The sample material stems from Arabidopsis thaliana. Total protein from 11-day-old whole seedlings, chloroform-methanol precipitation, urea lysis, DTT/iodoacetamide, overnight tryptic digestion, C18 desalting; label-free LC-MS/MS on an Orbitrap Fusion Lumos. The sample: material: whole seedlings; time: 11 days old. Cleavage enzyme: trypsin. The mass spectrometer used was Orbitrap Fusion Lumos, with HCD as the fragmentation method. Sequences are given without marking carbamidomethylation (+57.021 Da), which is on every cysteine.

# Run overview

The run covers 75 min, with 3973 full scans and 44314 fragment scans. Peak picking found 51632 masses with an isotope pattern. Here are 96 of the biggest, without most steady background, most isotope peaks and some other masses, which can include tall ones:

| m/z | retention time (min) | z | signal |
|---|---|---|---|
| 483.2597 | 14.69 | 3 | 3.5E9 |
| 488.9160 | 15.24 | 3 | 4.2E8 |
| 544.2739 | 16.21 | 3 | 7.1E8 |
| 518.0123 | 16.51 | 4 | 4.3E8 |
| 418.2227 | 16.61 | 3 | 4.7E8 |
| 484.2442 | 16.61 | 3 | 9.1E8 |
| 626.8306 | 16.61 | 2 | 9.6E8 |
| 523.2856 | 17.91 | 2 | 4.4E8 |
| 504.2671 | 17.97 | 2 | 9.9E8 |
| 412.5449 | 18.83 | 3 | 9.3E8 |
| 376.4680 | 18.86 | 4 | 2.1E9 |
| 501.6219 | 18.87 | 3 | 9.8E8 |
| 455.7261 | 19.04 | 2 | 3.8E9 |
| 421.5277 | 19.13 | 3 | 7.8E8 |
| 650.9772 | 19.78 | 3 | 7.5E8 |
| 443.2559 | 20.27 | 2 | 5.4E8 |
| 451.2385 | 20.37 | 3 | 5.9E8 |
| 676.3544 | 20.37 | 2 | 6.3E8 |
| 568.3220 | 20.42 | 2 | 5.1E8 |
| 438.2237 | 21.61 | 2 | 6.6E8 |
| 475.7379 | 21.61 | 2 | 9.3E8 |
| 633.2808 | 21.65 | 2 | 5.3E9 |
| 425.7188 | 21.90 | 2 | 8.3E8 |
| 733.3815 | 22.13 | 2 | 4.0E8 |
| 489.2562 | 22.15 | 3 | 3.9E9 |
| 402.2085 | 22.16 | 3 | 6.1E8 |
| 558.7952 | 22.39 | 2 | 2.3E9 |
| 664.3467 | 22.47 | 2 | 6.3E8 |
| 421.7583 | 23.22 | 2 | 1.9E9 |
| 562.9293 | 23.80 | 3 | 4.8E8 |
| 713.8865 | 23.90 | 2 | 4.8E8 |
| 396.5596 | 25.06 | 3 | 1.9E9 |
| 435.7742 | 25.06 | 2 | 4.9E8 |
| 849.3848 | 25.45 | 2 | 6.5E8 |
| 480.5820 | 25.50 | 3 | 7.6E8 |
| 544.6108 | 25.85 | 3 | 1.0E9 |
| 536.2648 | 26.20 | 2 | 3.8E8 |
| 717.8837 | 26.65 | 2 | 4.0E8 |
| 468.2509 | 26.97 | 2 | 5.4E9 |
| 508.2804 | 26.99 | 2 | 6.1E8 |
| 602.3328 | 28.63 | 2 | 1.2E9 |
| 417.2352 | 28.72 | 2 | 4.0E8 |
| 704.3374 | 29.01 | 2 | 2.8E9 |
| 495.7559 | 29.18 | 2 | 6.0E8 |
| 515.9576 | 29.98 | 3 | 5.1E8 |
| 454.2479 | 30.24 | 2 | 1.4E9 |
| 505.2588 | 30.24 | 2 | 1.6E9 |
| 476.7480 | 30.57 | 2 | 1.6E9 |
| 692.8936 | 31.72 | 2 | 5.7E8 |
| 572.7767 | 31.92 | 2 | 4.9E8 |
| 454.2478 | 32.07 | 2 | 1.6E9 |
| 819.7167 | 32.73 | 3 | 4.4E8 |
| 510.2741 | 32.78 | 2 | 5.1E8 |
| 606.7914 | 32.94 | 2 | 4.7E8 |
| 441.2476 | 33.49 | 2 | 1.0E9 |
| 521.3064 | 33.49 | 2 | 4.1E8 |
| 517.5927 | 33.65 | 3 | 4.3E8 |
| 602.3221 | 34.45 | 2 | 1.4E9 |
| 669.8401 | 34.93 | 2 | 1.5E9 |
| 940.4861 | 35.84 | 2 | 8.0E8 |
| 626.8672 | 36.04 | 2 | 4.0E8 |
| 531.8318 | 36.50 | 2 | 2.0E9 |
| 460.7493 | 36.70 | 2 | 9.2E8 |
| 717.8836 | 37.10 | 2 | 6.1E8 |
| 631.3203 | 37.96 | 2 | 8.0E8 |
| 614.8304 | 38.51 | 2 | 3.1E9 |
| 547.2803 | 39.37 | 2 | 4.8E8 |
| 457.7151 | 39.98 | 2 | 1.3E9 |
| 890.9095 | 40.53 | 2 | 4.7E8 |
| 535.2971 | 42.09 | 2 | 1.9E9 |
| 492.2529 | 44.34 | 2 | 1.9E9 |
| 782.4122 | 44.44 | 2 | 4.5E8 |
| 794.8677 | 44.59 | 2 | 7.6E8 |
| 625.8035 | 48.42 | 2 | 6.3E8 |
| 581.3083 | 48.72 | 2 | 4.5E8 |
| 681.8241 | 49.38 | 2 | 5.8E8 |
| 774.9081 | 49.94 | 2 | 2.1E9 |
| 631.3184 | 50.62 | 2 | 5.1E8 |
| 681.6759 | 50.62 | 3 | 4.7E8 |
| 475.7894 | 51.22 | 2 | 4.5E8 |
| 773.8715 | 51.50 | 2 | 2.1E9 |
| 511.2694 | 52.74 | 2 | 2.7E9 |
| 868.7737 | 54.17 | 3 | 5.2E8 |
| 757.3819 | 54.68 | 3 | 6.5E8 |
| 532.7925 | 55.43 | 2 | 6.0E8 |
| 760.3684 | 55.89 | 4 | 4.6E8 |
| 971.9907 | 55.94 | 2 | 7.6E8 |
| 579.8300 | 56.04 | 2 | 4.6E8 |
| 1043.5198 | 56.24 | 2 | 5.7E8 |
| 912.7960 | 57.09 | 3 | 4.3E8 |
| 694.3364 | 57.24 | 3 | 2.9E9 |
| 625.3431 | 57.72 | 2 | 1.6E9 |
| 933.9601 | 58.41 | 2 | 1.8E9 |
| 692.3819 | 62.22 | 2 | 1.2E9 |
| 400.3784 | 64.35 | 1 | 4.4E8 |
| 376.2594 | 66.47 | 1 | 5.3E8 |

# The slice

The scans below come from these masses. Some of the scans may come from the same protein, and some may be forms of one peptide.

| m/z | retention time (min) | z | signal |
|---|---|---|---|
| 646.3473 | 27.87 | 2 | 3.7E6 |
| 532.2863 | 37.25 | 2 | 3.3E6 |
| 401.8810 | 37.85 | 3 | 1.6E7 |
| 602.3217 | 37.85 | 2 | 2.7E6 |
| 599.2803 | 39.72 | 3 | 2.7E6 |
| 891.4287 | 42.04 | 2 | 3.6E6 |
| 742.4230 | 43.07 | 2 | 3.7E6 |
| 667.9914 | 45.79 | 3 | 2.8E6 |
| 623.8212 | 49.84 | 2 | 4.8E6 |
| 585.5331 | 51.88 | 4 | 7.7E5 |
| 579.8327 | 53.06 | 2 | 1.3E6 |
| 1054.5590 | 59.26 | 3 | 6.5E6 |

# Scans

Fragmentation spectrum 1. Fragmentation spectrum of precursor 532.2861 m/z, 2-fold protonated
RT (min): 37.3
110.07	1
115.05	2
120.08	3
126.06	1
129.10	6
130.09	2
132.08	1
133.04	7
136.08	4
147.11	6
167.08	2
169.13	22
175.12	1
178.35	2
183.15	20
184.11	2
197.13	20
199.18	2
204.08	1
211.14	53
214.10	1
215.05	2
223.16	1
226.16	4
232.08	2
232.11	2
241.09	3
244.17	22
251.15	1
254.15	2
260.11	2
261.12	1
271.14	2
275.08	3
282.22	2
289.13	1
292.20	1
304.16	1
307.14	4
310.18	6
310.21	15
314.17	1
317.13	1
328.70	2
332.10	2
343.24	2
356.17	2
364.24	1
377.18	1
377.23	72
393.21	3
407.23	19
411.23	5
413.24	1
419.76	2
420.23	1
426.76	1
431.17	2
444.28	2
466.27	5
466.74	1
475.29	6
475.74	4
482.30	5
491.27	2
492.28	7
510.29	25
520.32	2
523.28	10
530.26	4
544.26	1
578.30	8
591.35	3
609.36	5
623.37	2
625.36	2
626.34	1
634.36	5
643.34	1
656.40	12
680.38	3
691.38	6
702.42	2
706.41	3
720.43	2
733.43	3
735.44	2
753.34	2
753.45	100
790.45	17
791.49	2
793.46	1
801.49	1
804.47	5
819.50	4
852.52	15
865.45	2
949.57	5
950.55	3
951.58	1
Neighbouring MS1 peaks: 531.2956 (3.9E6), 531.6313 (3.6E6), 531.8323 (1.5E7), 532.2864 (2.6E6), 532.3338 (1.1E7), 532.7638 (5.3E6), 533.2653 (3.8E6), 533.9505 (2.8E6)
Top candidate: QMILSALCK (90%)
Protein: Nucleic acid-binding, OB-fold-like protein (At2g40660, Q93VB0)
Assigned peaks: y1 (147.11), y2 (307.14), y3 (420.23), y4 (491.27), y5 (578.30), y6 (691.38), y7 (804.47), b2 (260.11), y1-H2O (129.10), y1-NH3 (130.09), y2-H2O (289.13), b3-NH3 (356.17), b6-H2O (626.34), a2 (232.11), precursor-H2O++ (523.28), C(cam) immonium (133.04)

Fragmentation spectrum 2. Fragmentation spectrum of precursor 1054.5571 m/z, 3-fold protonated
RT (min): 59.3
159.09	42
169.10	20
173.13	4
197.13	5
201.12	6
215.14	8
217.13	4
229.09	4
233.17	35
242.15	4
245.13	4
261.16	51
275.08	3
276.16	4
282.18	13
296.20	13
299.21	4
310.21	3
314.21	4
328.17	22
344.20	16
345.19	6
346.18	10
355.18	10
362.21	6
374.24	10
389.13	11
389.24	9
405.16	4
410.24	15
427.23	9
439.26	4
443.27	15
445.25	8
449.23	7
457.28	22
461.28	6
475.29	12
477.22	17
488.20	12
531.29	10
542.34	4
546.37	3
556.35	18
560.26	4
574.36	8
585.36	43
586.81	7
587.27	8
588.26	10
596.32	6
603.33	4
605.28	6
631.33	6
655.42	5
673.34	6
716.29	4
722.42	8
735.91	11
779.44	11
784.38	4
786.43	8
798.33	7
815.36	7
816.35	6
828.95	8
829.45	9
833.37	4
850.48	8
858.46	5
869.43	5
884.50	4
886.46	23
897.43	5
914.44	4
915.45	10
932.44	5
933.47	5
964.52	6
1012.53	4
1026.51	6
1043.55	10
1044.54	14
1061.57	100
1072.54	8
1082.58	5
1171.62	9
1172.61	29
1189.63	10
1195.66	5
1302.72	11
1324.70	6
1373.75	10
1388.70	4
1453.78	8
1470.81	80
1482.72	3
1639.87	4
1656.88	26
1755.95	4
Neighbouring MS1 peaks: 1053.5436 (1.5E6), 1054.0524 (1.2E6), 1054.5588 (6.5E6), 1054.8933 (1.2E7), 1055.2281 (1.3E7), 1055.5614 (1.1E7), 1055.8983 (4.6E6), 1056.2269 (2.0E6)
Top candidate: LFLTVVNNCPFTVWPAIQPNAGHPVLEK (99%)
Protein: Pathogenesis-related thaumatin superfamily protein (At2g28790, A0A1P8B068)
Assigned peaks: y2 (276.16), y3 (389.24), y5 (585.36), y6 (722.42), y7 (779.44), y8 (850.48), y9 (964.52), y10 (1061.57), y10++ (531.29), y11 (1189.63), y12 (1302.72), y13 (1373.75), y14 (1470.81), y14++ (735.91), y15 (1656.88), y15++ (828.95), y16 (1755.95), b2 (261.16), b3 (374.24), b4 (475.29), b5 (574.36), y11-H2O (1171.62), y11-NH3 (1172.61), y11-NH3++ (586.81), y14-NH3 (1453.78), y15-NH3 (1639.87), b4-H2O (457.28), b5-H2O (556.35), b6-H2O (655.42), b8-NH3 (884.50), b12-H2O (1388.70), a2 (233.17), a5 (546.37), int. PA (169.10), int. TV-CO (173.13), int. PV (197.13), int. TV (201.12), int. LT (215.14), int. PF-CO (217.13), int. NN (229.09), int. IQ (242.15), int. PF (245.13), int. NC (275.08), int. PAI (282.18), int. LTV-H2O (296.20), int. PVL (310.21), int. LTV (314.21), int. PFT-H2O (328.17), int. FLT-H2O (344.20), int. PFT (346.18), int. WPA (355.18), int. FLT (362.21), int. NNC (389.13), int. CPF (405.16), int. PAIQ (410.24), int. PVLE (439.26), int. PFTV (445.25), int. FLTV (461.28), int. PNAGH (477.22), int. VNNC (488.20), int. PFTVW (631.33), W immonium (159.09), y15++ isotope (829.45)

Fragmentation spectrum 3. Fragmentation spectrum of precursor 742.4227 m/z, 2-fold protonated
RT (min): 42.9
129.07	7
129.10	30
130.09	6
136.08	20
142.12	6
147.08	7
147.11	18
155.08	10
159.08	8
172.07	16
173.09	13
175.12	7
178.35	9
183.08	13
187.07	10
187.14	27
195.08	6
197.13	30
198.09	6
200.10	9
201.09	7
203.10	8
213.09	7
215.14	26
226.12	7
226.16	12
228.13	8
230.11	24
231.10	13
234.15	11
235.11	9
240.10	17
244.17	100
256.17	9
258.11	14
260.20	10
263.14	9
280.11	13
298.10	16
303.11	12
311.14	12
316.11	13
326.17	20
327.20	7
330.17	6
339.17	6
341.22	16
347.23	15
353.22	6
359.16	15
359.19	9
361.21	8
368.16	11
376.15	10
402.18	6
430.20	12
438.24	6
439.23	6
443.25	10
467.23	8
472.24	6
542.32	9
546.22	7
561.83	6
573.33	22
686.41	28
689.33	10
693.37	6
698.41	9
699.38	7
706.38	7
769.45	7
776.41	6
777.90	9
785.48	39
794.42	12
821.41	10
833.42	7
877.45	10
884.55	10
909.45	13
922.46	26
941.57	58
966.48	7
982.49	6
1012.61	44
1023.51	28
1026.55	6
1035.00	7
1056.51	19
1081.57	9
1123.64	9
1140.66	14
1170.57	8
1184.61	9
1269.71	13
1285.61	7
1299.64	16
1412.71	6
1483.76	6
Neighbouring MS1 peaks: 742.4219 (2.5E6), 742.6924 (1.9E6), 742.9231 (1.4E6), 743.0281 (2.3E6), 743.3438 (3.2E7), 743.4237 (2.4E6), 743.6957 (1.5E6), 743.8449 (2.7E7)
Top candidate: ITEQAGVVLTLDPK (90%)
Assigned peaks: y1 (147.11), y2 (244.17), y3 (359.19), y5 (573.33), y6 (686.41), y7 (785.48), y8 (884.55), y9 (941.57), y10 (1012.61), y11 (1140.66), y12 (1269.71), b2 (215.14), b4 (472.24), b7 (699.38), y1-H2O (129.10), y1-NH3 (130.09), y2-H2O (226.16), y11-NH3 (1123.64), y11-H2O++ (561.83), b2-H2O (197.13), b3-H2O (326.17), a2 (187.14), int. AGV (228.13), int. GVV (256.17), int. AGVV (327.20), int. TLD (330.17), int. TEQ (359.16), int. TEQA (430.20), int. LTLD (443.25)
Likely interfering peptide: EADFTTDDMILSK (2+, m/z 743.34): b2 (201.09), y2 (234.15), b3 (316.11), y3 (347.23), y6 (706.38), y7 (821.41), y8 (922.46), y9 (1023.51), y10 (1170.57), y11 (1285.61)

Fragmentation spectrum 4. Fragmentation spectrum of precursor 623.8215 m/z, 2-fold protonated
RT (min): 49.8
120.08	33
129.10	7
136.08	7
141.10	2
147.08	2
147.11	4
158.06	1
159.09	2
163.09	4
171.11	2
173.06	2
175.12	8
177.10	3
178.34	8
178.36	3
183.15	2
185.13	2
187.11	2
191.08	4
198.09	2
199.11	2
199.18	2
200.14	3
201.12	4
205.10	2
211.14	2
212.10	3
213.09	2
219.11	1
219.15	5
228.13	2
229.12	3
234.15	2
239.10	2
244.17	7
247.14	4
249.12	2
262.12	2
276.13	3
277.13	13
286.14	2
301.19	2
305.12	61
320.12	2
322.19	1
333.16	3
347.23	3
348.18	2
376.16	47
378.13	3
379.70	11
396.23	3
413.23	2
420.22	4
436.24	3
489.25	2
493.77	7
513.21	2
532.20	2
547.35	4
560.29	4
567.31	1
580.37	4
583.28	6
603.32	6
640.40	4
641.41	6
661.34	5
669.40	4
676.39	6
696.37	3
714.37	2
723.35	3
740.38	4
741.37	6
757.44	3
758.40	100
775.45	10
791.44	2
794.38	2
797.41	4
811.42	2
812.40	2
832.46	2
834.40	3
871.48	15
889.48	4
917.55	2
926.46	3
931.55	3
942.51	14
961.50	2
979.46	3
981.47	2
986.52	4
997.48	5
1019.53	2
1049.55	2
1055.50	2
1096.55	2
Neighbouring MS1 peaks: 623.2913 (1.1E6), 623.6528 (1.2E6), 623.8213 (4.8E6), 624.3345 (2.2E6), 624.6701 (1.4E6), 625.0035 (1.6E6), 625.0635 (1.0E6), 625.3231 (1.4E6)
Top candidate: [+43.0058]-GGFALPTFTHR (90%)
Protein: Pathogenesis-related thaumatin superfamily protein (At2g28790, A0A1P8B068)
Assigned peaks: y1 (175.12), y3 (413.23), y4 (560.29), y5 (661.34), y6 (758.40), y6++ (379.70), y7 (871.48), y7++ (436.24), y8 (942.51), b2 (158.06), b3 (305.12), b4 (376.16), b5 (489.25), y6-H2O (740.38), y6-NH3 (741.37), a3 (277.13), int. PT-CO (171.11), int. GF-CO (177.10), int. LP-CO (183.15), int. AL (185.13), int. PT (199.11), int. GF (205.10), int. LP (211.14), int. FA (219.11), int. TF (249.12), int. GFA (276.13), F immonium (120.08)

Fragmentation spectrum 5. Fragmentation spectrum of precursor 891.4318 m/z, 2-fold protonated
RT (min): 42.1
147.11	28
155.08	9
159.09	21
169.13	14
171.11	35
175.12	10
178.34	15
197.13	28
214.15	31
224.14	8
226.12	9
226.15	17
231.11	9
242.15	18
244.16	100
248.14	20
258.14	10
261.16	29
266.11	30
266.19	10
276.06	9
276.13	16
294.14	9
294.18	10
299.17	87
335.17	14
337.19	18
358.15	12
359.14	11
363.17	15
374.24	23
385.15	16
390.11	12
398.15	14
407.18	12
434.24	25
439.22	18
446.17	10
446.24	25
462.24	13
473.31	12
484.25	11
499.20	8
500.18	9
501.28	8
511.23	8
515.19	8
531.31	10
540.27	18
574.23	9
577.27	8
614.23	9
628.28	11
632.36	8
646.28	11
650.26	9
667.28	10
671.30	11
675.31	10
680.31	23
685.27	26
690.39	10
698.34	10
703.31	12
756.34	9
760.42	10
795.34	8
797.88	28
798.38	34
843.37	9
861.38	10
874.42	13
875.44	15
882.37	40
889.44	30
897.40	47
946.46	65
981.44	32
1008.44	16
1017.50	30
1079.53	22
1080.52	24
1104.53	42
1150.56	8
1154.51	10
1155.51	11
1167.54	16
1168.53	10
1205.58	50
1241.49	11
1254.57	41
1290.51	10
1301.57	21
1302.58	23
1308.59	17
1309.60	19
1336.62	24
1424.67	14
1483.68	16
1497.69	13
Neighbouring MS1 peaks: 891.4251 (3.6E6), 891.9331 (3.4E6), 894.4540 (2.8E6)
Top candidate: GIQFMTSAGPCTSSIPK (99%)
Protein: Nucleic acid-binding, OB-fold-like protein (At2g40660, Q93VB0)
Assigned peaks: y1 (147.11), y2 (244.16), y5 (531.31), y6 (632.36), y8 (889.44), y9 (946.46), y10 (1017.50), y11 (1104.53), y12 (1205.58), y13 (1336.62), y14 (1483.68), b2 (171.11), b3 (299.17), b4 (446.24), y2-H2O (226.15), int. AGP (226.12), int. PCT (359.14), int. QFM (407.18), int. PCTS (446.17), int. PCTSSI (646.28)
Likely interfering peptide: QLCDNAGFDATDVLNK (2+, m/z 890.91): b2 (242.15), y2 (261.16), y3 (374.24), y4 (473.31), y7 (760.42), y10 (1079.53)

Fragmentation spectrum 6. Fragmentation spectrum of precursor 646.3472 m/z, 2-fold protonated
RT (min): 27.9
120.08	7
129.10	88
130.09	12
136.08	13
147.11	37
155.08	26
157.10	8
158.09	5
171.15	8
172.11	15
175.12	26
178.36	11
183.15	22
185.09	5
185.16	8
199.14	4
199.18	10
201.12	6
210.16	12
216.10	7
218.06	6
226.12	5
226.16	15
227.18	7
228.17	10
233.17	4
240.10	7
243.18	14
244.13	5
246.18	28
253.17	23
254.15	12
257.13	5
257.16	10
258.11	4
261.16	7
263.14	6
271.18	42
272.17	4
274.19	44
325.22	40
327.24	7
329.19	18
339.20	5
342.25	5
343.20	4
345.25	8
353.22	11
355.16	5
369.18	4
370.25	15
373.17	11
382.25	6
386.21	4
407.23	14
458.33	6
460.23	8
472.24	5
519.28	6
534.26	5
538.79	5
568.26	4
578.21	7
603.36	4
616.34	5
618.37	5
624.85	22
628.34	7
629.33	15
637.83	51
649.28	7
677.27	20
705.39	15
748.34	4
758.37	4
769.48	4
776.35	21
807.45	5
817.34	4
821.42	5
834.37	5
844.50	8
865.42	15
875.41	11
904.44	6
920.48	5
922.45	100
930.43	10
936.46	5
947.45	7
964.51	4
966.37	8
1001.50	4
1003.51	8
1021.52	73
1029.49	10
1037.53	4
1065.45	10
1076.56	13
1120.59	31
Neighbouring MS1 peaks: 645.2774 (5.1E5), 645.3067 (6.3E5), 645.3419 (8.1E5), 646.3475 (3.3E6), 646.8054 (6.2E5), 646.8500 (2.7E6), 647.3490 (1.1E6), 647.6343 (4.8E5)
Top candidate: [+43.0058]-KVVGCSCLVVK (90%)
Protein: Small ribosomal subunit protein eS12z (RPS12A, Q9S9P1)
Assigned peaks: y1 (147.11), y2 (246.18), y3 (345.25), y4 (458.33), y5 (618.37), y6 (705.39), y7 (865.42), y8 (922.45), y9 (1021.52), y10 (1120.59), b1 (172.11), b2 (271.18), b3 (370.25), b8 (947.45), y1-H2O (129.10), y1-NH3 (130.09), y2-H2O (228.17), y3-H2O (327.24), y8-H2O (904.44), y9-H2O (1003.51), b2-H2O (253.17), b2-NH3 (254.15), b3-NH3 (353.22), b7-NH3 (817.34), b9-NH3 (1029.49), a2 (243.18), a3 (342.25), precursor-NH3++ (637.83), int. VG (157.10), int. VV-CO (171.15), int. VV (199.14), int. GC (218.06), int. SCLV (460.23)

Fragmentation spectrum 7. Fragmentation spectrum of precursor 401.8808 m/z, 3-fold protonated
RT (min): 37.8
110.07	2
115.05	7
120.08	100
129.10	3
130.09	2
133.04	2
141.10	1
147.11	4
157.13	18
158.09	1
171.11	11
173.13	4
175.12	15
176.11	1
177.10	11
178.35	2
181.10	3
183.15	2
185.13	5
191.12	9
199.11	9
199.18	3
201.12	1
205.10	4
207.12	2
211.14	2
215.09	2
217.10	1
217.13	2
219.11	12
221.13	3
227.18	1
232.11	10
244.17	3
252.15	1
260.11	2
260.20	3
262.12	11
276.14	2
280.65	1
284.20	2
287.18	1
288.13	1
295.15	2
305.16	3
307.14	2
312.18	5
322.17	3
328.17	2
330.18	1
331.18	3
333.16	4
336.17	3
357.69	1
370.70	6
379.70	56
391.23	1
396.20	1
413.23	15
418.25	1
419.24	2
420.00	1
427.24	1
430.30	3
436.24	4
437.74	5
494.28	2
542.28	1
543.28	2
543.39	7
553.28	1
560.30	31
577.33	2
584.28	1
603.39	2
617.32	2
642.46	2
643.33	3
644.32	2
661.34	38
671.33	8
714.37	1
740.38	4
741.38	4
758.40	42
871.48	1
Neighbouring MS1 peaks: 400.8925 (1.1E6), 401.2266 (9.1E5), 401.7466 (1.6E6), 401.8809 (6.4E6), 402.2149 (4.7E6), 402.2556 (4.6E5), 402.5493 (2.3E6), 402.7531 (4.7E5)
Relative to scan 4, this peptide measures about 43.01 Da lighter. Shared peaks include scan 4's y1, y3, y4, y5, y6, y6++, y7 and y7++. Shifted by that mass: that scan's b2 to 115.05, b3 to 262.12, b4 to 333.16.
Top candidate: GGFALPTFTHR (99%)
Protein: Pathogenesis-related thaumatin superfamily protein (At2g28790, A0A1P8B068)
Assigned peaks: y1 (175.12), y2 (312.18), y3 (413.23), y3++ (207.12), y4 (560.30), y4++ (280.65), y5 (661.34), y5++ (331.18), y6 (758.40), y6++ (379.70), y7 (871.48), y7++ (436.24), b2 (115.05), b3 (262.12), b4 (333.16), y1-NH3 (158.09), y2-NH3 (295.15), y4-H2O (542.28), y5-H2O (643.33), y5-H2O++ (322.17), y6-H2O (740.38), y6-H2O++ (370.70), y7-H2O++ (427.24), a4 (305.16), precursor-NH3+++ (396.20), int. AL-CO (157.13), int. PT-CO (171.11), int. GF-CO (177.10), int. PT-H2O (181.10), int. LP-CO (183.15), int. AL (185.13), int. FA-CO (191.12), int. PT (199.11), int. GF (205.10), int. LP (211.14), int. FA (219.11), int. GFA (276.14), int. PTFTH (584.28), H immonium (110.07), F immonium (120.08)

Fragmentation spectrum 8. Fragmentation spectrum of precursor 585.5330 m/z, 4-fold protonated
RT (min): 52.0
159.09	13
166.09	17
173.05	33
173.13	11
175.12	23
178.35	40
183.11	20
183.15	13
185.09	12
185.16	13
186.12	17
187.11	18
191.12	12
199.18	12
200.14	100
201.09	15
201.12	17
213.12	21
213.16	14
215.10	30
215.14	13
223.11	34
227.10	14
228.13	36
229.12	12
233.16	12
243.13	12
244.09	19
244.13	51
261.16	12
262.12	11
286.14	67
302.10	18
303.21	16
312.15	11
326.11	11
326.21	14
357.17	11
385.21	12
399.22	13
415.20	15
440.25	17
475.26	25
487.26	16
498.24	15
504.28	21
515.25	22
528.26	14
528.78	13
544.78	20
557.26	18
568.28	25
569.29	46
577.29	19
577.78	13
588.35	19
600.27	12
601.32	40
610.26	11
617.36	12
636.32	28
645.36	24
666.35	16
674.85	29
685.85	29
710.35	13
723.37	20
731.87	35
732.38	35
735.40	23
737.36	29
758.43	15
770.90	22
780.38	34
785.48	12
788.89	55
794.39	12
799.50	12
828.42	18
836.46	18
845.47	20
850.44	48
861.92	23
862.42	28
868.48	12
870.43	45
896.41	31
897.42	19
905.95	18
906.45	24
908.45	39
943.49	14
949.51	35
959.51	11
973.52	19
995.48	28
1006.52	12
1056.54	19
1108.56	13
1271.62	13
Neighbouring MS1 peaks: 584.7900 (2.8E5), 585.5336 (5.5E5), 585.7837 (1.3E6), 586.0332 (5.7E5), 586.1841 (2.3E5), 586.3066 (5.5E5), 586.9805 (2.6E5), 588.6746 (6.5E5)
Top candidate: NLGDEAYNNFLDHTFLGDRK (99%)
Protein: Uncharacterized protein (DL4070W, F4JKZ9)
Assigned peaks: y2 (303.21), y4 (475.26), y4+++ (159.09), y5 (588.35), y6 (735.40), y7 (836.46), y8 (973.52), y8++ (487.26), y9++ (544.78), y10++ (601.32), y11++ (674.85), y12++ (731.87), y13++ (788.89), y14++ (870.43), y15++ (905.95), b2 (228.13), b6 (600.27), y11-NH3++ (666.35), y12-NH3++ (723.37), y13-NH3++ (780.38), y14-NH3++ (861.92), y15-NH3++ (897.42), a2 (200.14), int. GDE (302.10), y12++ isotope (732.38), y14-NH3++ isotope (862.42), y15++ isotope (906.45)
Likely interfering peptide: VDAVVYLVDAYDKER (3+, m/z 585.64): y1 (175.12), b2 (215.10), b3 (286.14), b4 (385.21), y5 (710.35), y7 (896.41), y8 (995.48), y9 (1108.56), y10 (1271.62)

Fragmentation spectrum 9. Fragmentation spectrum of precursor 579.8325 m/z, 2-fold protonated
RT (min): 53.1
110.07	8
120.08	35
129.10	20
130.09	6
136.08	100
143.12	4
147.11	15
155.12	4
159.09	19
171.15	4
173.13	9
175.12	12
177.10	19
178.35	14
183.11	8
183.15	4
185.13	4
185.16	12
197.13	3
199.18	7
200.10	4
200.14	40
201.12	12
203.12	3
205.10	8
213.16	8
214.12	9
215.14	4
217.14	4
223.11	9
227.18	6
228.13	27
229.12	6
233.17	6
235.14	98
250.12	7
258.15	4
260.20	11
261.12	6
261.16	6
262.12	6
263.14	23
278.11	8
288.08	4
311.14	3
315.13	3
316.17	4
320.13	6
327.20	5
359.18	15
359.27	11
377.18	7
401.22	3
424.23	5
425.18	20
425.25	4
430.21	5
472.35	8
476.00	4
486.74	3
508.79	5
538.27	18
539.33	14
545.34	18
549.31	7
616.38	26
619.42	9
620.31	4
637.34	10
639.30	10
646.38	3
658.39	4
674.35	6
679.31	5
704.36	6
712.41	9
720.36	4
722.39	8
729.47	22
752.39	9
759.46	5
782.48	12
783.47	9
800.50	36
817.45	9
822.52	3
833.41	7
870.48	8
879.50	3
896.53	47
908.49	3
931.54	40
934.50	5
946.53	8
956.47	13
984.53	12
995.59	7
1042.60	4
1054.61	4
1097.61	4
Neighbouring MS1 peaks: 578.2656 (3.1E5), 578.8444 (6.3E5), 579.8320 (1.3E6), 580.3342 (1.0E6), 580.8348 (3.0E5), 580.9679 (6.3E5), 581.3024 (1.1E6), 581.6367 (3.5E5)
Top candidate: YVNYFIVLK (99%)
Protein: Probable S-adenosylmethionine-dependent methyltransferase At5g37990 (At5g37990, Q9FKC8) (or a close relative)
Assigned peaks: y1 (147.11), y2 (260.20), y3 (359.27), y4 (472.35), y5 (619.42), y6 (782.48), y7 (896.53), y8 (995.59), b2 (263.14), b3 (377.18), y1-H2O (129.10), y1-NH3 (130.09), y7-NH3 (879.50), b3-H2O (359.18), a2 (235.14), int. YFI (424.23), int. NYF (425.18), int. NYFI (538.27), F immonium (120.08), Y immonium (136.08)
Likely interfering peptide: GFGFITFDEK (2+, m/z 580.79): b2 (205.10), b3 (262.12), y5 (639.30), y6 (752.39), y8 (956.47)

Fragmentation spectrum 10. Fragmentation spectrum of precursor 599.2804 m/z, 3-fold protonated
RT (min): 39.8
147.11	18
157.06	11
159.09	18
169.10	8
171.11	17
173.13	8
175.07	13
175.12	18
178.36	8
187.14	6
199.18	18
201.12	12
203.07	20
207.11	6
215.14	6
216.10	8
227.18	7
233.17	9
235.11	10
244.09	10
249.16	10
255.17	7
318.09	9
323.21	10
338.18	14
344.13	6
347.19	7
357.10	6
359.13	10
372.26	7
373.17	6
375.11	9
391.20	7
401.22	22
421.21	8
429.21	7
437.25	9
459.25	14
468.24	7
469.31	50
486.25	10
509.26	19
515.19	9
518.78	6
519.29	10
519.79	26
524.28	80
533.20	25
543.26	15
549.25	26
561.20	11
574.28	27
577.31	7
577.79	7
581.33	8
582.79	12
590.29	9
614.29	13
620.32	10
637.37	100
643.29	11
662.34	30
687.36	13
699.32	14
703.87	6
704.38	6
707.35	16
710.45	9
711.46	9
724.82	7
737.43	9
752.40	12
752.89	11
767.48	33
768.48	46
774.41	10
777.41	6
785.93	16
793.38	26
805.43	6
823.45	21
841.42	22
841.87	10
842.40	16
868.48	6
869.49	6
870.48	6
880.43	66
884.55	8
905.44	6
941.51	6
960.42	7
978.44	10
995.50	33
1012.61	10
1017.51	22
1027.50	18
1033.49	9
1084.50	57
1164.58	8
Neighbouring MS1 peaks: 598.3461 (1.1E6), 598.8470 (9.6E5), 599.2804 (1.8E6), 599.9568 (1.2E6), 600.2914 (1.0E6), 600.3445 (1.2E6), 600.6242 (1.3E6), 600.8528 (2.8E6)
Top candidate: LSFYHDAGSMIDFHR (90%)
Protein: Serine carboxypeptidase-like 20 (SCPL20, Q8L7B2)
Assigned peaks: y1 (175.12), y3 (459.25), y4 (574.28), y5 (687.36), y9 (1033.49), y11++ (643.29), y12++ (724.82), y14++ (841.87), b2 (201.12), b9 (978.44), b6-H2O++ (373.17), b9-H2O (960.42), a2 (173.13)
Likely interfering peptide: IGFSMISDAEK (2+, m/z 599.30): y1 (147.11), b2 (171.11), y3 (347.19), y5 (549.25), y6 (662.34), y7 (793.38), y10 (1084.50)

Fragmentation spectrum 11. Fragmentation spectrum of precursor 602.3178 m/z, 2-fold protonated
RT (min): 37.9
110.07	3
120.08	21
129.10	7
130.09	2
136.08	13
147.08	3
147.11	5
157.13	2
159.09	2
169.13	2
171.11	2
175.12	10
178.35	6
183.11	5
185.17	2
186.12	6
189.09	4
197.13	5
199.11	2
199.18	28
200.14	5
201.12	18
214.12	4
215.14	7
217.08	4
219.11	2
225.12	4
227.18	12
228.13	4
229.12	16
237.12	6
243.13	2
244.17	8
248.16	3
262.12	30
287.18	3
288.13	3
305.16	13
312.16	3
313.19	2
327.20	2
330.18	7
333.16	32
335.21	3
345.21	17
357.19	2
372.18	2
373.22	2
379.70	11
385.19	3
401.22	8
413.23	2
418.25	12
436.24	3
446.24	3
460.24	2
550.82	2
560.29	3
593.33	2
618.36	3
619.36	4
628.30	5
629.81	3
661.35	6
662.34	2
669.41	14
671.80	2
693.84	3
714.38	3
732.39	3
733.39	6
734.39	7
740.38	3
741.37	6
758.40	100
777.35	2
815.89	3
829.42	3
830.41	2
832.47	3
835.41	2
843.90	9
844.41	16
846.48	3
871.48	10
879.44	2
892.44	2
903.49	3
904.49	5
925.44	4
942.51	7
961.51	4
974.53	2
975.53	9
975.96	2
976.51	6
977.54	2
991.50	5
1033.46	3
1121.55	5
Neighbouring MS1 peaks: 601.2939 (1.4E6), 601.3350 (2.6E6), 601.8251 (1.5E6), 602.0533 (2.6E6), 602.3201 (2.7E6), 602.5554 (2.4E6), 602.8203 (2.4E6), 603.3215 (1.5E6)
Same neutral mass as scan 7, at another charge and at about the same time. Shared peaks include that scan's y1, y3, y4, y5, y6, y6++, y7 and y7++.
Top candidate: GGFALPTFTHR (99%)
Protein: Pathogenesis-related thaumatin superfamily protein (At2g28790, A0A1P8B068)
Assigned peaks: y1 (175.12), y3 (413.23), y4 (560.29), y5 (661.35), y6 (758.40), y6++ (379.70), y7 (871.48), y7++ (436.24), y8 (942.51), b3 (262.12), b4 (333.16), b5 (446.24), y6-H2O (740.38), y6-NH3 (741.37), a4 (305.16), a5 (418.25), H immonium (110.07), F immonium (120.08)
Likely interfering peptide: IIIDTYGGWGAHGGGAFSGKDPTK (4+, m/z 602.05): y1 (147.11), b2 (227.18), y2 (248.16), y3 (345.21), y4 (460.24), y7 (732.39), y12 (1121.55)

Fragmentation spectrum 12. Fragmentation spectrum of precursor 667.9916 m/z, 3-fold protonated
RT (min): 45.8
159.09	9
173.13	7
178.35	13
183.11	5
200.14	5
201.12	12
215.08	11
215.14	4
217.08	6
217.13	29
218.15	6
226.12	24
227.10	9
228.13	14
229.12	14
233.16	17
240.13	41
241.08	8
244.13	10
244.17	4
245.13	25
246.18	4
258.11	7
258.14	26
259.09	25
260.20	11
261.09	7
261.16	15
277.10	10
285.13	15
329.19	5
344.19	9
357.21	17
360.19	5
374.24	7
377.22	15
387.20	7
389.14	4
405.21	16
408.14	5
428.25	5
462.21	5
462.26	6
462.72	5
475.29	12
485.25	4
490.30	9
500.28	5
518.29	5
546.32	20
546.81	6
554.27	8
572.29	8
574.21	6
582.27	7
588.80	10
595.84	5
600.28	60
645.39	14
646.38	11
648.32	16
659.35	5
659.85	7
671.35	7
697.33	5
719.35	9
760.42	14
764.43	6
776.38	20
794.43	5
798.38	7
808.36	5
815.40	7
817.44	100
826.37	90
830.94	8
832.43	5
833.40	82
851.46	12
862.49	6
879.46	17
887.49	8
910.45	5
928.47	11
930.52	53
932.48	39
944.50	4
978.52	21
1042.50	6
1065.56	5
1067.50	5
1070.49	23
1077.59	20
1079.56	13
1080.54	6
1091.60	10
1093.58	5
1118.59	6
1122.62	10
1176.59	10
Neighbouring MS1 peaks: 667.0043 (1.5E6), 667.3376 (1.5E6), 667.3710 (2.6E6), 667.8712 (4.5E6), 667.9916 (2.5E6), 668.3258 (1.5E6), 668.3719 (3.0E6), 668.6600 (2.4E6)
Top candidate: HFSLDPEPFVGGAGESDIK (99%)
Protein: Nucleic acid-binding, OB-fold-like protein (At2g40660, Q93VB0)
Assigned peaks: y2 (260.20), y4 (462.26), y6 (648.32), y7 (719.35), y8 (776.38), y9 (833.40), y12 (1176.59), y12++ (588.80), b2 (285.13), b4 (485.25), b5 (600.28), b6 (697.33), b7 (826.37), b8++ (462.21), b9 (1070.49), y3-H2O (357.21), b5-H2O (582.27), b7-H2O (808.36), a5 (572.29), a7 (798.38), a9 (1042.50), int. AGE (258.11), int. PFV (344.19)

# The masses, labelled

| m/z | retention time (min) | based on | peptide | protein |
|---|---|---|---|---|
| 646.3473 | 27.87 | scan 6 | [+43.0058]-KVVGCSCLVVK | RPS12A |
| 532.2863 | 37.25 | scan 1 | QMILSALCK | Nucleic acid-binding, OB-fold-like protein (Q93VB0) |
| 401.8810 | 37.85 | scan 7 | GGFALPTFTHR | Pathogenesis-related thaumatin superfamily protein (A0A1P8B068) |
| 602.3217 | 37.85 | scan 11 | GGFALPTFTHR | Pathogenesis-related thaumatin superfamily protein (A0A1P8B068) |
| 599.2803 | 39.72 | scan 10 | LSFYHDAGSMIDFHR | SCPL20 |
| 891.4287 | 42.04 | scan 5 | GIQFMTSAGPCTSSIPK | Nucleic acid-binding, OB-fold-like protein (Q93VB0) |
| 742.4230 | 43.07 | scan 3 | ITEQAGVVLTLDPK | - |
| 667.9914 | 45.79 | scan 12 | HFSLDPEPFVGGAGESDIK | Nucleic acid-binding, OB-fold-like protein (Q93VB0) |
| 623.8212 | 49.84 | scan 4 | [+43.0058]-GGFALPTFTHR | Pathogenesis-related thaumatin superfamily protein (A0A1P8B068) |
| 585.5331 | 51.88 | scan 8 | NLGDEAYNNFLDHTFLGDRK | Uncharacterized protein (F4JKZ9) |
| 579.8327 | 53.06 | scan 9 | YVNYFIVLK | At5g37990 (or a close relative) |
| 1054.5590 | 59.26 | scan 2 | LFLTVVNNCPFTVWPAIQPNAGHPVLEK | Pathogenesis-related thaumatin superfamily protein (A0A1P8B068) |

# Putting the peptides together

- Scans 1, 5 and 12: 3 peptides of Nucleic acid-binding, OB-fold-like protein (At2g40660, Q93VB0). These scans cover residues 7-34 and 369-385 of its 389 residues.
- Scans 2, 4, 7 and 11: 2 peptides of Pathogenesis-related thaumatin superfamily protein (At2g28790, A0A1P8B068). These scans cover residues 52-90 of its 274 residues.